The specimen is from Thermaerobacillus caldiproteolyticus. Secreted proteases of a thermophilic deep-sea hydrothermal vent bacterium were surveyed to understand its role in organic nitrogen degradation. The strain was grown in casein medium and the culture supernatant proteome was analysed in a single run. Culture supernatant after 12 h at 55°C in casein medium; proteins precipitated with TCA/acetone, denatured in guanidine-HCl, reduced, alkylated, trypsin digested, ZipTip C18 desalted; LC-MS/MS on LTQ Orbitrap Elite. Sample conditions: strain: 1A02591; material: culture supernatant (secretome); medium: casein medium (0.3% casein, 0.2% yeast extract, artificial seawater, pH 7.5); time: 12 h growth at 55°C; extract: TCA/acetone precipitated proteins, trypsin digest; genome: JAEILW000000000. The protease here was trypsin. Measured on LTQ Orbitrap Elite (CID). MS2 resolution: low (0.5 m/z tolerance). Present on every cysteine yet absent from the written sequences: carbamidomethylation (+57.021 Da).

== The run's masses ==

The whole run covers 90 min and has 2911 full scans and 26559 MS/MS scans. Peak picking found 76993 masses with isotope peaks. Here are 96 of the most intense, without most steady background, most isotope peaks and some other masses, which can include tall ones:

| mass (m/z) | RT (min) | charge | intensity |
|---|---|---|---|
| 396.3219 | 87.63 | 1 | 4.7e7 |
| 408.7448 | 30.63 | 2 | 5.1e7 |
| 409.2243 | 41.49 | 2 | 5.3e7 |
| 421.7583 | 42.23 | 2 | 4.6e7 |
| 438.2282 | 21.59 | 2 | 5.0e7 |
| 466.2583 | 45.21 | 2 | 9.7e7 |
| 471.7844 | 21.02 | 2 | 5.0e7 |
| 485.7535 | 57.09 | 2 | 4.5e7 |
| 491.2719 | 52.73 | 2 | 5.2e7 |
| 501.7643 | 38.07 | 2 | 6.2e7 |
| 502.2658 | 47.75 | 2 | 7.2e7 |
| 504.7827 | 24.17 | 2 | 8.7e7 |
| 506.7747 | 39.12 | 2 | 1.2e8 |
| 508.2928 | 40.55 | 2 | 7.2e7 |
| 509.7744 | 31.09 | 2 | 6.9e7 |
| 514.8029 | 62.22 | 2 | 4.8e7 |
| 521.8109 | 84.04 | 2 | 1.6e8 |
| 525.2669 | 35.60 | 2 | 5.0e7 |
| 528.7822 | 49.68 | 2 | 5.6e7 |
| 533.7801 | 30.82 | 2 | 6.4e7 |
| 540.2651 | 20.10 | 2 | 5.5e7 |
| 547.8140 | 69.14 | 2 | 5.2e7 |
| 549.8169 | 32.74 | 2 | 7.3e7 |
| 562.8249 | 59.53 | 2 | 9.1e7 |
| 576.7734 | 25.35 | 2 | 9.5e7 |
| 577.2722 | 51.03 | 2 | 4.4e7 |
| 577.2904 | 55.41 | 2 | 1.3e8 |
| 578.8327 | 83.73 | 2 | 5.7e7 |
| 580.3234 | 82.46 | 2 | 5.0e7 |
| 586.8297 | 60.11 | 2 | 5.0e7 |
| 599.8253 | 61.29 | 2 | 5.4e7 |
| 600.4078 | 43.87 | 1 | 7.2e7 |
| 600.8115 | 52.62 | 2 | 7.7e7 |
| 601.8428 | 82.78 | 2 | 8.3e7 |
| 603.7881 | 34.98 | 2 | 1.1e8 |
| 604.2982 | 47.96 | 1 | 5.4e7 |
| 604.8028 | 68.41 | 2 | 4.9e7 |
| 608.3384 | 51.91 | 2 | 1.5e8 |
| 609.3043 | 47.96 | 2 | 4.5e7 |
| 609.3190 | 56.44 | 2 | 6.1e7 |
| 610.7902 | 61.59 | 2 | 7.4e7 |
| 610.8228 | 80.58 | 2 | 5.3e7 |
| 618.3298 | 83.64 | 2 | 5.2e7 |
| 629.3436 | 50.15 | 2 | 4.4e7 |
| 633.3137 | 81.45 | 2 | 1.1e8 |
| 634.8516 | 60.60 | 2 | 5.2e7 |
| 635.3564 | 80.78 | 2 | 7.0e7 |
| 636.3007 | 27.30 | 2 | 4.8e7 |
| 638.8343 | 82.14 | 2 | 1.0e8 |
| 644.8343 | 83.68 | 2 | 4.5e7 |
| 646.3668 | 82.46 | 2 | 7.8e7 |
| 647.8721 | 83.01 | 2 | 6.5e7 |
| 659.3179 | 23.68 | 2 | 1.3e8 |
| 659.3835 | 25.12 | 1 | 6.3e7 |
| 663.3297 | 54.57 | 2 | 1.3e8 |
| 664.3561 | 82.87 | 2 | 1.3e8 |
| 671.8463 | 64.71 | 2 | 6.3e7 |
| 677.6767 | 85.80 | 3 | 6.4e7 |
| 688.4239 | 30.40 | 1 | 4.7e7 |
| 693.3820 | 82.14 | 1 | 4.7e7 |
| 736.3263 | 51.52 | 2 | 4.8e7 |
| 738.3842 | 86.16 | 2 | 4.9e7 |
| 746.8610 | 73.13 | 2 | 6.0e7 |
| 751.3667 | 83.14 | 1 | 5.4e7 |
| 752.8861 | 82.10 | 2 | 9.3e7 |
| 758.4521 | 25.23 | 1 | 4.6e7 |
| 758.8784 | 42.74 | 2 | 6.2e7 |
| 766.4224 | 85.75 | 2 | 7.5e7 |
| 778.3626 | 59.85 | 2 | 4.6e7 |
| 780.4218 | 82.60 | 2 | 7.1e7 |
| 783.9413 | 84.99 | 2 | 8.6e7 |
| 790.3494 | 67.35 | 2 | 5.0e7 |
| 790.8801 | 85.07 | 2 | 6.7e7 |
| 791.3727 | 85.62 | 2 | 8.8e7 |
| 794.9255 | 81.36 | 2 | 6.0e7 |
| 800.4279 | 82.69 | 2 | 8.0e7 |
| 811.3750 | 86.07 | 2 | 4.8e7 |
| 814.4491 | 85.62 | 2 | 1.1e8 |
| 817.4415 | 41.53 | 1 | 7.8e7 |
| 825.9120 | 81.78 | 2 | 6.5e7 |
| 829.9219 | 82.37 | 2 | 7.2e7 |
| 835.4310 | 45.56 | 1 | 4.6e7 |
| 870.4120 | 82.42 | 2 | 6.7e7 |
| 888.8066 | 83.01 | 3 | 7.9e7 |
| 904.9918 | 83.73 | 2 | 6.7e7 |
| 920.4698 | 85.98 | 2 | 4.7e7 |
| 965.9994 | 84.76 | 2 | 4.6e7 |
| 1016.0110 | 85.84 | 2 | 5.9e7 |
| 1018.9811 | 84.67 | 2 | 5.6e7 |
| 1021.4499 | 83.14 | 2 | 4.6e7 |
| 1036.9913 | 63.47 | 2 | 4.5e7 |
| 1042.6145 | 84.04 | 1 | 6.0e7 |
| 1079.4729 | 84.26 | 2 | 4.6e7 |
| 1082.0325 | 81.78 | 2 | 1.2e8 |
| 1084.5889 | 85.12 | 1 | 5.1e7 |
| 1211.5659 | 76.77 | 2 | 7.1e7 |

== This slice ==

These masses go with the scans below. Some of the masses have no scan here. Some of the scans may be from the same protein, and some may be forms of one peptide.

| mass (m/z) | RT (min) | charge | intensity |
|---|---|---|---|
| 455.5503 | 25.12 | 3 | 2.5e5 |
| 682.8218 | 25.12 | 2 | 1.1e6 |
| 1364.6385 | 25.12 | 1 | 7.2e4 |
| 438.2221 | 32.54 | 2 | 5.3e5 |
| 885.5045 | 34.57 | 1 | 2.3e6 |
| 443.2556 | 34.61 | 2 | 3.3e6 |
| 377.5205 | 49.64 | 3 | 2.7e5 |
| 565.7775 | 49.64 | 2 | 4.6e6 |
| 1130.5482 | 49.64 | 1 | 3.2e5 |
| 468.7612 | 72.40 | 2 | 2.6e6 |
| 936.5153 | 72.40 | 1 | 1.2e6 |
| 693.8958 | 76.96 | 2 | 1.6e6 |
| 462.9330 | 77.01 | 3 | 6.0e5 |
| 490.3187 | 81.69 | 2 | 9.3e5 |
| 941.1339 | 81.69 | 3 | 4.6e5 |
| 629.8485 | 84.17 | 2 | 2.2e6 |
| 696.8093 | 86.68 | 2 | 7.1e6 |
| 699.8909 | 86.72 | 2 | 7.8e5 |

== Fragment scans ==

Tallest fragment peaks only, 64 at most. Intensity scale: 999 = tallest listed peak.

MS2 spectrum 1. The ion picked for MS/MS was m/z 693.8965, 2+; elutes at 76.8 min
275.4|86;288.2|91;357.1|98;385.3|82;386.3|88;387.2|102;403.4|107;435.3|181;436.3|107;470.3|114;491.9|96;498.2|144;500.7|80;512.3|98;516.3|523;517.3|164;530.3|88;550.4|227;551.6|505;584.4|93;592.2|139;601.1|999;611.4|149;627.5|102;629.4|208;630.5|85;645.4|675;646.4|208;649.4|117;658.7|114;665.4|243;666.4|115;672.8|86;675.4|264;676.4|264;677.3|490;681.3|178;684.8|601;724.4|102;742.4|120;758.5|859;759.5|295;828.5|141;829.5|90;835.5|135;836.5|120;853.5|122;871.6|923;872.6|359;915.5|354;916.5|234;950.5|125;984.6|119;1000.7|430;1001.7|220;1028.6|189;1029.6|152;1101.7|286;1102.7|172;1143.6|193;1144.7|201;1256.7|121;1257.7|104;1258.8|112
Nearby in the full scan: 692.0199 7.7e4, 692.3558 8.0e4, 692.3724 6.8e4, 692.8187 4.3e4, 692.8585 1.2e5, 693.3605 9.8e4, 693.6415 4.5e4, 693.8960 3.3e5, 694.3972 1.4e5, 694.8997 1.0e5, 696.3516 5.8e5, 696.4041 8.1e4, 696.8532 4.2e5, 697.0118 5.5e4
Fragment ions:
| m/z | ion |
|---|---|
| 275.4 | y2+ |
| 403.4 | y3+ |
| 516.3 | y4+ |
| 645.4 | y5+ |
| 758.5 | y6+ |
| 871.6 | y7+ |
| 1000.7 | y8+ |
| 1101.7 | y9+ |
| 551.6 | y9++ |
| 601.1 | y10++ |
| 387.2 | b4+ |
| 629.4 | b6+ |
| 742.4 | b7+ |
| 984.6 | b9+ |
| 385.3 | y3-H2O+ |
| 386.3 | y3-NH3+ |
| 627.5 | y5-H2O+ |
| 498.2 | b5-H2O+ |
| 611.4 | b6-H2O+ |
| 724.4 | b7-H2O+ |
| 853.5 | b8-H2O+ or y7-H2O+ |
| 684.8 | precursor-H2O++ |
| 517.3 | y4+ iso1 |
| 630.5 | b6+ iso1 |
| 646.4 | y5+ iso1 |
| 759.5 | y6+ iso1 |
| 872.6 | y7+ iso1 |
| 1001.7 | y8+ iso1 |
| 1102.7 | y9+ iso1 |
Peptide: ADVTELLEIQKK - almost certain, 99%

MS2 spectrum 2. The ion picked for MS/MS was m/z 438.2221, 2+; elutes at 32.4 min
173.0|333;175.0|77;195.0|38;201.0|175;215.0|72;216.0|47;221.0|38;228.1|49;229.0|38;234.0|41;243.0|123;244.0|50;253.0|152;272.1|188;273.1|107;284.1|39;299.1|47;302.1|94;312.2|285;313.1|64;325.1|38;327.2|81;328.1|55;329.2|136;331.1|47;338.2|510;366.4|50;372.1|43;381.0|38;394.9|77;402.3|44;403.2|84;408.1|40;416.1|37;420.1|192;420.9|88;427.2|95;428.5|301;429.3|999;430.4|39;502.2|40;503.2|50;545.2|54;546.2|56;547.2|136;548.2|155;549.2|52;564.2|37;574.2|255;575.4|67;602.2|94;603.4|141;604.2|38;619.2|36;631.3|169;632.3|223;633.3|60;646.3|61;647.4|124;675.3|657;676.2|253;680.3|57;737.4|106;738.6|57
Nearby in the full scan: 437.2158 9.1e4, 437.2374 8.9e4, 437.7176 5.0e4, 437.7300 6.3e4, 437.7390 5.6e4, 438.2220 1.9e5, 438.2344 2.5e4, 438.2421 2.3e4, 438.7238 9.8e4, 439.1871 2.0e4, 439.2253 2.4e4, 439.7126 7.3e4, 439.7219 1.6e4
Fragment ions:
| m/z | ion |
|---|---|
| 175.0 | y1+ |
| 312.2 | y2+ |
| 427.2 | y3+ |
| 574.2 | y4+ |
| 675.3 | y5+ |
| 338.2 | y5++ |
| 201.0 | b2+ |
| 302.1 | b3+ |
| 564.2 | b5+ |
| 284.1 | b3-H2O+ |
| 546.2 | b5-H2O+ |
| 173.0 | a2+ |
| 429.3 | precursor-H2O++ |
| 575.4 | y4+ iso1 |
| 676.2 | y5+ iso1 |
Peptide: SLTFDHR - almost certain, 99%

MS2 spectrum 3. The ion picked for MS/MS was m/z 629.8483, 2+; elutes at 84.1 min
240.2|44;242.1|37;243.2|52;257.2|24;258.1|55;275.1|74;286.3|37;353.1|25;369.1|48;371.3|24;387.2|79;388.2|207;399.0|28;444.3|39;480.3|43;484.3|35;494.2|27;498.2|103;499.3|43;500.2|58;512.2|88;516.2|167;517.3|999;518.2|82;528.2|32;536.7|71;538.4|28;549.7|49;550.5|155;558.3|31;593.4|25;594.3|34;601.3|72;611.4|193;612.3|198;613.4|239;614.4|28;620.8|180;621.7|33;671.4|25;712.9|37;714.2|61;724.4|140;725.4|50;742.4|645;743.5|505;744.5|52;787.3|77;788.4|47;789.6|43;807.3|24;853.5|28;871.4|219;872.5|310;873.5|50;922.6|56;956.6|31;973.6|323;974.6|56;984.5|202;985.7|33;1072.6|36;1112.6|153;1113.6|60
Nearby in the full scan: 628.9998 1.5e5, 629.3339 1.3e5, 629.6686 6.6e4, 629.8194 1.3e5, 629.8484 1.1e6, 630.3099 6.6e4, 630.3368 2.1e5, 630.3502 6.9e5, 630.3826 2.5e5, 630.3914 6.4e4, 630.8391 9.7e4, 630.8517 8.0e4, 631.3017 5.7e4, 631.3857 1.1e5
Compared with scan 1, the neutral mass is about 128.10 Da lighter. Shared peaks include that scan's b4+, b7+ and b9+. Shifted by that mass: scan 1's y3+ to 275.1 (y2+ here), y4+ to 388.2 (y3+ here), y5+ to 517.3 (y4+ here), y7+ to 743.5 (y6+ here), y8+ to 872.5 (y7+ here).
Fragment ions:
| m/z | ion |
|---|---|
| 275.1 | y2+ |
| 388.2 | y3+ |
| 517.3 | y4+ |
| 743.5 | y6+ |
| 872.5 | y7+ |
| 973.6 | y8+ |
| 1072.6 | y9+ |
| 594.3 | y10++ |
| 286.3 | b3+ |
| 387.2 | b4+ |
| 516.2 | b5+ |
| 742.4 | b7+ |
| 871.4 | b8+ |
| 984.5 | b9+ |
| 1112.6 | b10+ |
| 257.2 | y2-H2O+ |
| 371.3 | y3-NH3+ |
| 500.2 | y4-NH3+ |
| 612.3 | y5-H2O+ |
| 613.4 | y5-NH3+ |
| 369.1 | b4-H2O+ |
| 498.2 | b5-H2O+ |
| 611.4 | b6-H2O+ |
| 724.4 | b7-H2O+ |
| 853.5 | b8-H2O+ |
| 601.3 | a6+ |
| 620.8 | precursor-H2O++ |
| 518.2 | y4+ iso1 |
| 614.4 | y5-NH3+ iso1 |
| 744.5 | y6+ iso1 |
| 873.5 | y7+ iso1 |
| 974.6 | y8+ iso1 |
| 1113.6 | b10+ iso1 |
Peptide: ADVTELLEIQK - almost certain, 99%

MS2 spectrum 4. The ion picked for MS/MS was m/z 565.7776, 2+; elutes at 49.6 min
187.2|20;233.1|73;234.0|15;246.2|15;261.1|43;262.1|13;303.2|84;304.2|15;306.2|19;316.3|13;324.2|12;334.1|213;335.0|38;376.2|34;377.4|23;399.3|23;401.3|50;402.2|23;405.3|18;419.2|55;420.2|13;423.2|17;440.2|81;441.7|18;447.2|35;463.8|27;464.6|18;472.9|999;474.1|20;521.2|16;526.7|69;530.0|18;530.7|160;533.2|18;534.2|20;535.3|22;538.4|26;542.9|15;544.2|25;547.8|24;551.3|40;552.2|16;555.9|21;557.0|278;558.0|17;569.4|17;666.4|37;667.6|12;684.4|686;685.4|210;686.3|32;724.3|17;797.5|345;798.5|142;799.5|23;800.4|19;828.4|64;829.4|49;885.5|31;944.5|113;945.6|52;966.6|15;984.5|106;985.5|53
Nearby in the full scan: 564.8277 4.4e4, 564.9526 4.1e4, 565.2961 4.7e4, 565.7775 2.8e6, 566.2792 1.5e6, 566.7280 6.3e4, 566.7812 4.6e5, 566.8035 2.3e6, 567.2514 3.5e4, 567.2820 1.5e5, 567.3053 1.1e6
Fragment ions:
| m/z | ion |
|---|---|
| 246.2 | y2+ |
| 303.2 | y3+ |
| 440.2 | y4+ |
| 684.4 | y6+ |
| 797.5 | y7+ |
| 399.3 | y7++ |
| 944.5 | y8+ |
| 472.9 | y8++ |
| 530.7 | y9++ |
| 334.1 | b3+ |
| 447.2 | b4+ |
| 828.4 | b7+ |
| 885.5 | b8+ |
| 984.5 | b9+ |
| 551.3 | y5-H2O+ |
| 666.4 | y6-H2O+ |
| 544.2 | b5-H2O+ |
| 419.2 | a4+ |
| 557.0 | precursor-H2O++ |
| 552.2 | y5-H2O+ iso1 |
| 685.4 | y6+ iso1 |
| 798.5 | y7+ iso1 |
| 945.6 | y8+ iso1 |
| 985.5 | b9+ iso1 |
Peptide: ADFLDEHGVK - almost certain, 99%

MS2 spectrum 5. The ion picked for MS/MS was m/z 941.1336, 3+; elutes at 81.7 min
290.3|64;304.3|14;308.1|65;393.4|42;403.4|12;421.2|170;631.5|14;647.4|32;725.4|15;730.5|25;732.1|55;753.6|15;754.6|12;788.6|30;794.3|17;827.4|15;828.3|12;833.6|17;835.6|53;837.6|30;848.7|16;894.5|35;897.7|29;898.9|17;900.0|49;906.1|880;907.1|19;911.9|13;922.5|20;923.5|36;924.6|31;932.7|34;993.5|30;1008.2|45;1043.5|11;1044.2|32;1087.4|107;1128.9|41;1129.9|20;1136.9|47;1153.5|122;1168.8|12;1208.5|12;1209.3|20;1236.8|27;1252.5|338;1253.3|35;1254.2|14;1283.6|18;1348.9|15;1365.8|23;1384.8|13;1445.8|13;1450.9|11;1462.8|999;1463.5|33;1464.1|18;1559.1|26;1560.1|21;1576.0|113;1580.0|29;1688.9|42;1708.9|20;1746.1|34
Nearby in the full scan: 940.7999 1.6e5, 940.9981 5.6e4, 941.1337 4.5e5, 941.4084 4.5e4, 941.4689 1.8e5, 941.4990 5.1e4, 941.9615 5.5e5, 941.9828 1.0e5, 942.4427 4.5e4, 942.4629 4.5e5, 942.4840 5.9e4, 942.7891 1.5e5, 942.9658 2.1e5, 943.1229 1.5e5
Fragment ions: no assignments
Peptide: unidentified

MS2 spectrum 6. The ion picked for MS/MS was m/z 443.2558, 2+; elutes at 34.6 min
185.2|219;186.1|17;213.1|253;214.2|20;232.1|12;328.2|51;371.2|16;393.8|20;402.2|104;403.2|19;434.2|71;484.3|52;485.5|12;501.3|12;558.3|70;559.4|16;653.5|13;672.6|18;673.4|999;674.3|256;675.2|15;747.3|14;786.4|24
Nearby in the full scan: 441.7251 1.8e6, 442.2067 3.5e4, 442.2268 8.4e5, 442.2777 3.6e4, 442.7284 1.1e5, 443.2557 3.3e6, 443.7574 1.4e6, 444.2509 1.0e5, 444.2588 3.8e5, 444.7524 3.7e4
Fragment ions:
| m/z | ion |
|---|---|
| 402.2 | y4+ |
| 558.3 | y6+ |
| 673.4 | y7+ |
| 786.4 | y8+ |
| 213.1 | b2+ |
| 328.2 | b3+ |
| 185.2 | a2+ |
| 434.2 | precursor-H2O++ |
| 403.2 | y4+ iso1 |
| 559.4 | y6+ iso1 |
| 674.3 | y7+ iso1 |
Peptide: VIDGVPASK - almost certain, 99%

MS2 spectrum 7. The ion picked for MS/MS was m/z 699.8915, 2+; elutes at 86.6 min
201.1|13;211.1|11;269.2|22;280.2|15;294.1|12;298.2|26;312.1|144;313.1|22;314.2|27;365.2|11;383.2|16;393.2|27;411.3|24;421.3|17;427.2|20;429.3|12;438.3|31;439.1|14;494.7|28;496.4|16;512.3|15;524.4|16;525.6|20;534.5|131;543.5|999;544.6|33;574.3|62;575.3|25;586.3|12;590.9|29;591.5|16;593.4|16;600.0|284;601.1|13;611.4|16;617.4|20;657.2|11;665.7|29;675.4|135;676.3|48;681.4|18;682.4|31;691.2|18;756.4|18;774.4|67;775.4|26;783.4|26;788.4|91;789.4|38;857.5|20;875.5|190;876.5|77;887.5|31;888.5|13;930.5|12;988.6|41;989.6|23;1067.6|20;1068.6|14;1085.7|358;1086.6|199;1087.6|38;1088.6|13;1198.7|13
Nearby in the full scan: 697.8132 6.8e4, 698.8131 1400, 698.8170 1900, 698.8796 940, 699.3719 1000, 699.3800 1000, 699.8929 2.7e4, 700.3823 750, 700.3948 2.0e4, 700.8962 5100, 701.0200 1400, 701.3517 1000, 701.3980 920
Against scan 2, this peptide measures about 523.34 Da heavier. Shared peaks include scan 2's y2+, y3+, y4+ and y5+. Shifted by that mass, divided by the ion's charge: scan 2's y5++ to 600.0 (y10++ here).
Fragment ions:
| m/z | ion |
|---|---|
| 312.1 | y2+ |
| 427.2 | y3+ |
| 574.3 | y4+ |
| 675.4 | y5+ |
| 788.4 | y6+ |
| 875.5 | y7+ |
| 438.3 | y7++ |
| 988.6 | y8+ |
| 1085.7 | y9+ |
| 543.5 | y9++ |
| 600.0 | y10++ |
| 314.2 | b3+ |
| 411.3 | b4+ |
| 611.4 | b6+ |
| 534.5 | y9-H2O++ |
| 590.9 | y10-H2O++ |
| 393.2 | b4-H2O+ |
| 575.3 | y4+ iso1 |
| 676.3 | y5+ iso1 |
| 789.4 | y6+ iso1 |
| 876.5 | y7+ iso1 |
| 989.6 | y8+ iso1 |
| 1086.6 | y9+ iso1 |
Peptide: SLLPLSLTFDHR - almost certain, 99%

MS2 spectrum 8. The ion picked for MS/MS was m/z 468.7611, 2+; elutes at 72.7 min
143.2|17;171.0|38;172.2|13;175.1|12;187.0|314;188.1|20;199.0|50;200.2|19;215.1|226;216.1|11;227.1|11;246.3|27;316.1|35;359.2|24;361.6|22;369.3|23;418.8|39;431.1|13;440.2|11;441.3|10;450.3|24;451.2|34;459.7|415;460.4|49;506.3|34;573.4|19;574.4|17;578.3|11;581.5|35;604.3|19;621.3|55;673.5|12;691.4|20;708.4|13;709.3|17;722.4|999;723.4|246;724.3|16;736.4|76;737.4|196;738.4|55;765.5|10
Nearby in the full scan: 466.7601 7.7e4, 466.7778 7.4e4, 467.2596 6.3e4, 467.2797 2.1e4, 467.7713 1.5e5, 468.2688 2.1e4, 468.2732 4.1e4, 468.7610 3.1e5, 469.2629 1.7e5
Fragment ions:
| m/z | ion |
|---|---|
| 175.1 | y1+ |
| 246.3 | y2+ |
| 359.2 | y3+ |
| 506.3 | y4+ |
| 621.3 | y5+ |
| 722.4 | y6+ |
| 361.6 | y6++ |
| 215.1 | b2+ |
| 316.1 | b3+ |
| 187.0 | a2+ |
| 459.7 | precursor-H2O++ |
| 723.4 | y6+ iso1 |
Peptide: TITDFIAR - almost certain, 99%

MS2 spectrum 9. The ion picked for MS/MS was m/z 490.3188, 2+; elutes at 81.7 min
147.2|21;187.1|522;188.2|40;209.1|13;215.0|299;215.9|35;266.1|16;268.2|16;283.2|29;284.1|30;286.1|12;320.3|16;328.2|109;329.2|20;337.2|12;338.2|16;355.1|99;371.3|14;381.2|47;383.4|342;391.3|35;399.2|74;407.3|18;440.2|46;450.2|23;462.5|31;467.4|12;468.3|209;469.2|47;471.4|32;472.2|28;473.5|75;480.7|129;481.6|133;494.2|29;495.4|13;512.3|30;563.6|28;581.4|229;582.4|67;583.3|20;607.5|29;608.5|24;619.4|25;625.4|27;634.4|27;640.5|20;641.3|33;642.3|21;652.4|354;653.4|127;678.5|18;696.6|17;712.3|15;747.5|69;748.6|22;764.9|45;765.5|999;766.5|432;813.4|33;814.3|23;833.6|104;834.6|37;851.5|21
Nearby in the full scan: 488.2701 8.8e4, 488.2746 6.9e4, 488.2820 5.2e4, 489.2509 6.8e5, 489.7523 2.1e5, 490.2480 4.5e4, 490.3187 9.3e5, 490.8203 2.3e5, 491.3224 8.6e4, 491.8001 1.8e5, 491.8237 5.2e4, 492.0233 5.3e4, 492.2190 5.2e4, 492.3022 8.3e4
Fragment ions:
| m/z | ion |
|---|---|
| 147.2 | y1+ |
| 284.1 | y2+ |
| 355.1 | y3+ |
| 468.3 | y4+ |
| 581.4 | y5+ |
| 652.4 | y6+ |
| 765.5 | y7+ |
| 383.4 | y7++ |
| 215.0 | b2+ |
| 328.2 | b3+ |
| 399.2 | b4+ |
| 512.3 | b5+ |
| 625.4 | b6+ |
| 833.6 | b8+ |
| 634.4 | y6-H2O+ |
| 747.5 | y7-H2O+ |
| 381.2 | b4-H2O+ |
| 494.2 | b5-H2O+ |
| 607.5 | b6-H2O+ |
| 678.5 | b7-H2O+ |
| 187.1 | a2+ |
| 481.6 | precursor-H2O++ |
| 469.2 | y4+ iso1 |
| 495.4 | b5-H2O+ iso1 |
| 582.4 | y5+ iso1 |
| 653.4 | y6+ iso1 |
| 748.6 | y7-H2O+ iso1 |
| 766.5 | y7+ iso1 |
| 834.6 | b8+ iso1 |
Peptide: TILALLAHK - almost certain, 99%

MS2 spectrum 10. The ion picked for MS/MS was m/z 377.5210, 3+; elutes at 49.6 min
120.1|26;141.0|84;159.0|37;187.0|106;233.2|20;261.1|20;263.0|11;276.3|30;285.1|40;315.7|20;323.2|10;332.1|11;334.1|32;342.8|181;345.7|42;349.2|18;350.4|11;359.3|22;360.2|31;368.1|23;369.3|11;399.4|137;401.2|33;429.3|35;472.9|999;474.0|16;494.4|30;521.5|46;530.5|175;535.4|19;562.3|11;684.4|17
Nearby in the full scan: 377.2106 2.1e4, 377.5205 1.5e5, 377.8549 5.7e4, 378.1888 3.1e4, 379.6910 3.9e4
Same neutral mass as scan 4, at another charge and at about the same time. Shared peaks include that scan's b3+, y7++, y8++ and y9++.
Fragment ions:
| m/z | ion |
|---|---|
| 342.8 | y6++ |
| 399.4 | y7++ |
| 472.9 | y8++ |
| 530.5 | y9++ |
| 187.0 | b2+ |
| 334.1 | b3+ |
| 276.3 | y5-H2O++ |
| 429.3 | b4-H2O+ |
| 159.0 | a2+ |
| 120.1 | immonium F |
Peptide: ADFLDEHGVK - almost certain, 99%

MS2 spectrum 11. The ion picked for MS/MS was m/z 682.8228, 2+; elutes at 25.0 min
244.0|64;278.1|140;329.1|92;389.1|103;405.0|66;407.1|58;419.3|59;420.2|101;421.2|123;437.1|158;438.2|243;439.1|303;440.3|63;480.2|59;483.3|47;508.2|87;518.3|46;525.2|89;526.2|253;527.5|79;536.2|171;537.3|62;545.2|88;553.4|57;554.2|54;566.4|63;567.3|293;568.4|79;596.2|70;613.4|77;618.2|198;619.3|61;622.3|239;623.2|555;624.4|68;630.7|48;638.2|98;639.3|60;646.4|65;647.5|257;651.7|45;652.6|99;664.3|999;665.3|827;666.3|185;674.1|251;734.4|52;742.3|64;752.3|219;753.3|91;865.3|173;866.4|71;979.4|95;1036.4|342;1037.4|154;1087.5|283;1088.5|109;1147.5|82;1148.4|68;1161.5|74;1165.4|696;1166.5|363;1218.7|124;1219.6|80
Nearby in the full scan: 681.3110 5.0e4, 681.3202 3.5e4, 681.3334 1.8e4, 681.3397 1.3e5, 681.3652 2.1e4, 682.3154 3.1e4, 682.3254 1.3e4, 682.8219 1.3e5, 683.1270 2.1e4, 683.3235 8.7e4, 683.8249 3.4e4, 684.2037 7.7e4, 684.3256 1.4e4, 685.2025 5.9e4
Fragment ions:
| m/z | ion |
|---|---|
| 278.1 | y2+ |
| 407.1 | y3+ |
| 536.2 | y4+ |
| 623.2 | y5+ |
| 752.3 | y6+ |
| 865.3 | y7+ |
| 979.4 | y8+ |
| 1036.4 | y9+ |
| 1165.4 | y10+ |
| 647.5 | y11++ |
| 329.1 | b3+ |
| 613.4 | b6+ |
| 742.3 | b7+ |
| 1087.5 | b10+ |
| 389.1 | y3-H2O+ |
| 518.3 | y4-H2O+ |
| 734.4 | y6-H2O+ |
| 1147.5 | y10-H2O+ |
| 638.2 | y11-H2O++ |
| 483.3 | b5-NH3+ |
| 596.2 | b6-NH3+ |
| 537.3 | y4+ iso1 |
| 624.4 | y5+ iso1 |
| 753.3 | y6+ iso1 |
| 866.4 | y7+ iso1 |
| 1037.4 | y9+ iso1 |
| 1088.5 | b10+ iso1 |
| 1166.5 | y10+ iso1 |
Peptide: AKEGNLESEEMK - almost certain, 99%

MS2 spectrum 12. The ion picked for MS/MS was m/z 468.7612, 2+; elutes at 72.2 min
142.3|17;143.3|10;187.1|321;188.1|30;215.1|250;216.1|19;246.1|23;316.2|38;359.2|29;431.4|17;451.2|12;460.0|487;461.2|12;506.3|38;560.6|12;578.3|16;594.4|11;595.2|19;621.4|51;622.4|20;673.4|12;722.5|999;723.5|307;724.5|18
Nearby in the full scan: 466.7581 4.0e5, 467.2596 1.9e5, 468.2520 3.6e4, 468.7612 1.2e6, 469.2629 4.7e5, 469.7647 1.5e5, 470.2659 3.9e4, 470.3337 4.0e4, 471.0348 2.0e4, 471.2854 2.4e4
The same precursor as scan 8. Shared peaks include scan 8's b2+, b3+, y2+, y3+, y4+, y5+ and y6+.
Fragment ions:
| m/z | ion |
|---|---|
| 246.1 | y2+ |
| 359.2 | y3+ |
| 506.3 | y4+ |
| 621.4 | y5+ |
| 722.5 | y6+ |
| 215.1 | b2+ |
| 316.2 | b3+ |
| 578.3 | b5+ |
| 187.1 | a2+ |
| 460.0 | precursor-H2O++ |
| 622.4 | y5+ iso1 |
| 723.5 | y6+ iso1 |
Peptide: TITDFIAR - almost certain, 99%

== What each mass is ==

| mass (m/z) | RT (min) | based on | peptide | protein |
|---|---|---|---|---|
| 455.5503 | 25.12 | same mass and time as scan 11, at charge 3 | AKEGNLESEEMK | Dihydrolipoamide acetyltransferase component of pyruvate dehydrogenase complex (A0A7W0C0S2) |
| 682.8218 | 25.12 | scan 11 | AKEGNLESEEMK | Dihydrolipoamide acetyltransferase component of pyruvate dehydrogenase complex (A0A7W0C0S2) |
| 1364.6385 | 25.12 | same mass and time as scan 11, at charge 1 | AKEGNLESEEMK | Dihydrolipoamide acetyltransferase component of pyruvate dehydrogenase complex (A0A7W0C0S2) |
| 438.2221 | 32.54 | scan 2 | SLTFDHR | Dihydrolipoamide acetyltransferase component of pyruvate dehydrogenase complex (A0A7W0C0S2) |
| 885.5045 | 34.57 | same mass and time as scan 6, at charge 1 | VIDGVPASK | Dihydrolipoamide acetyltransferase component of pyruvate dehydrogenase complex (A0A7W0C0S2) |
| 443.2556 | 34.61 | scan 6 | VIDGVPASK | Dihydrolipoamide acetyltransferase component of pyruvate dehydrogenase complex (A0A7W0C0S2) |
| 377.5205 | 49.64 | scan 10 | ADFLDEHGVK | Dihydrolipoamide acetyltransferase component of pyruvate dehydrogenase complex (A0A7W0C0S2) |
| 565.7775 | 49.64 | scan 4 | ADFLDEHGVK | Dihydrolipoamide acetyltransferase component of pyruvate dehydrogenase complex (A0A7W0C0S2) |
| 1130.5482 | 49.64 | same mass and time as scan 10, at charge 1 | ADFLDEHGVK | Dihydrolipoamide acetyltransferase component of pyruvate dehydrogenase complex (A0A7W0C0S2) |
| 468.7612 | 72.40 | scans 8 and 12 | TITDFIAR | Dihydrolipoamide acetyltransferase component of pyruvate dehydrogenase complex (A0A7W0C0S2) |
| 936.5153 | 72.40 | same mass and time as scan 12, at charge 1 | TITDFIAR | Dihydrolipoamide acetyltransferase component of pyruvate dehydrogenase complex (A0A7W0C0S2) |
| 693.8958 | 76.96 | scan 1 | ADVTELLEIQKK | Dihydrolipoamide acetyltransferase component of pyruvate dehydrogenase complex (A0A7W0C0S2) |
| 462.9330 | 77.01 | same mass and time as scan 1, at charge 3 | ADVTELLEIQKK | Dihydrolipoamide acetyltransferase component of pyruvate dehydrogenase complex (A0A7W0C0S2) |
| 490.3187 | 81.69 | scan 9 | TILALLAHK | Dihydrolipoamide acetyltransferase component of pyruvate dehydrogenase complex (A0A7W0C0S2) |
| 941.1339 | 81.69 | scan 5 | unknown | - |
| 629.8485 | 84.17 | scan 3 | ADVTELLEIQK | Dihydrolipoamide acetyltransferase component of pyruvate dehydrogenase complex (A0A7W0C0S2) |
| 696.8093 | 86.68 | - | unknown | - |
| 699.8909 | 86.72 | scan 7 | SLLPLSLTFDHR | Dihydrolipoamide acetyltransferase component of pyruvate dehydrogenase complex (A0A7W0C0S2) |

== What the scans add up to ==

- Scans 1, 2, 3, 4, 6, 7, 8, 9, 10, 11 and 12: 9 peptides of Dihydrolipoamide acetyltransferase component of pyruvate dehydrogenase complex (HNR31_002866, A0A7W0C0S2, Thermaerobacillus caldiproteolyticus). These scans cover residues 215-226, 229-238, 240-247, 249-257, 313-324 and 373-393 of its 410 residues.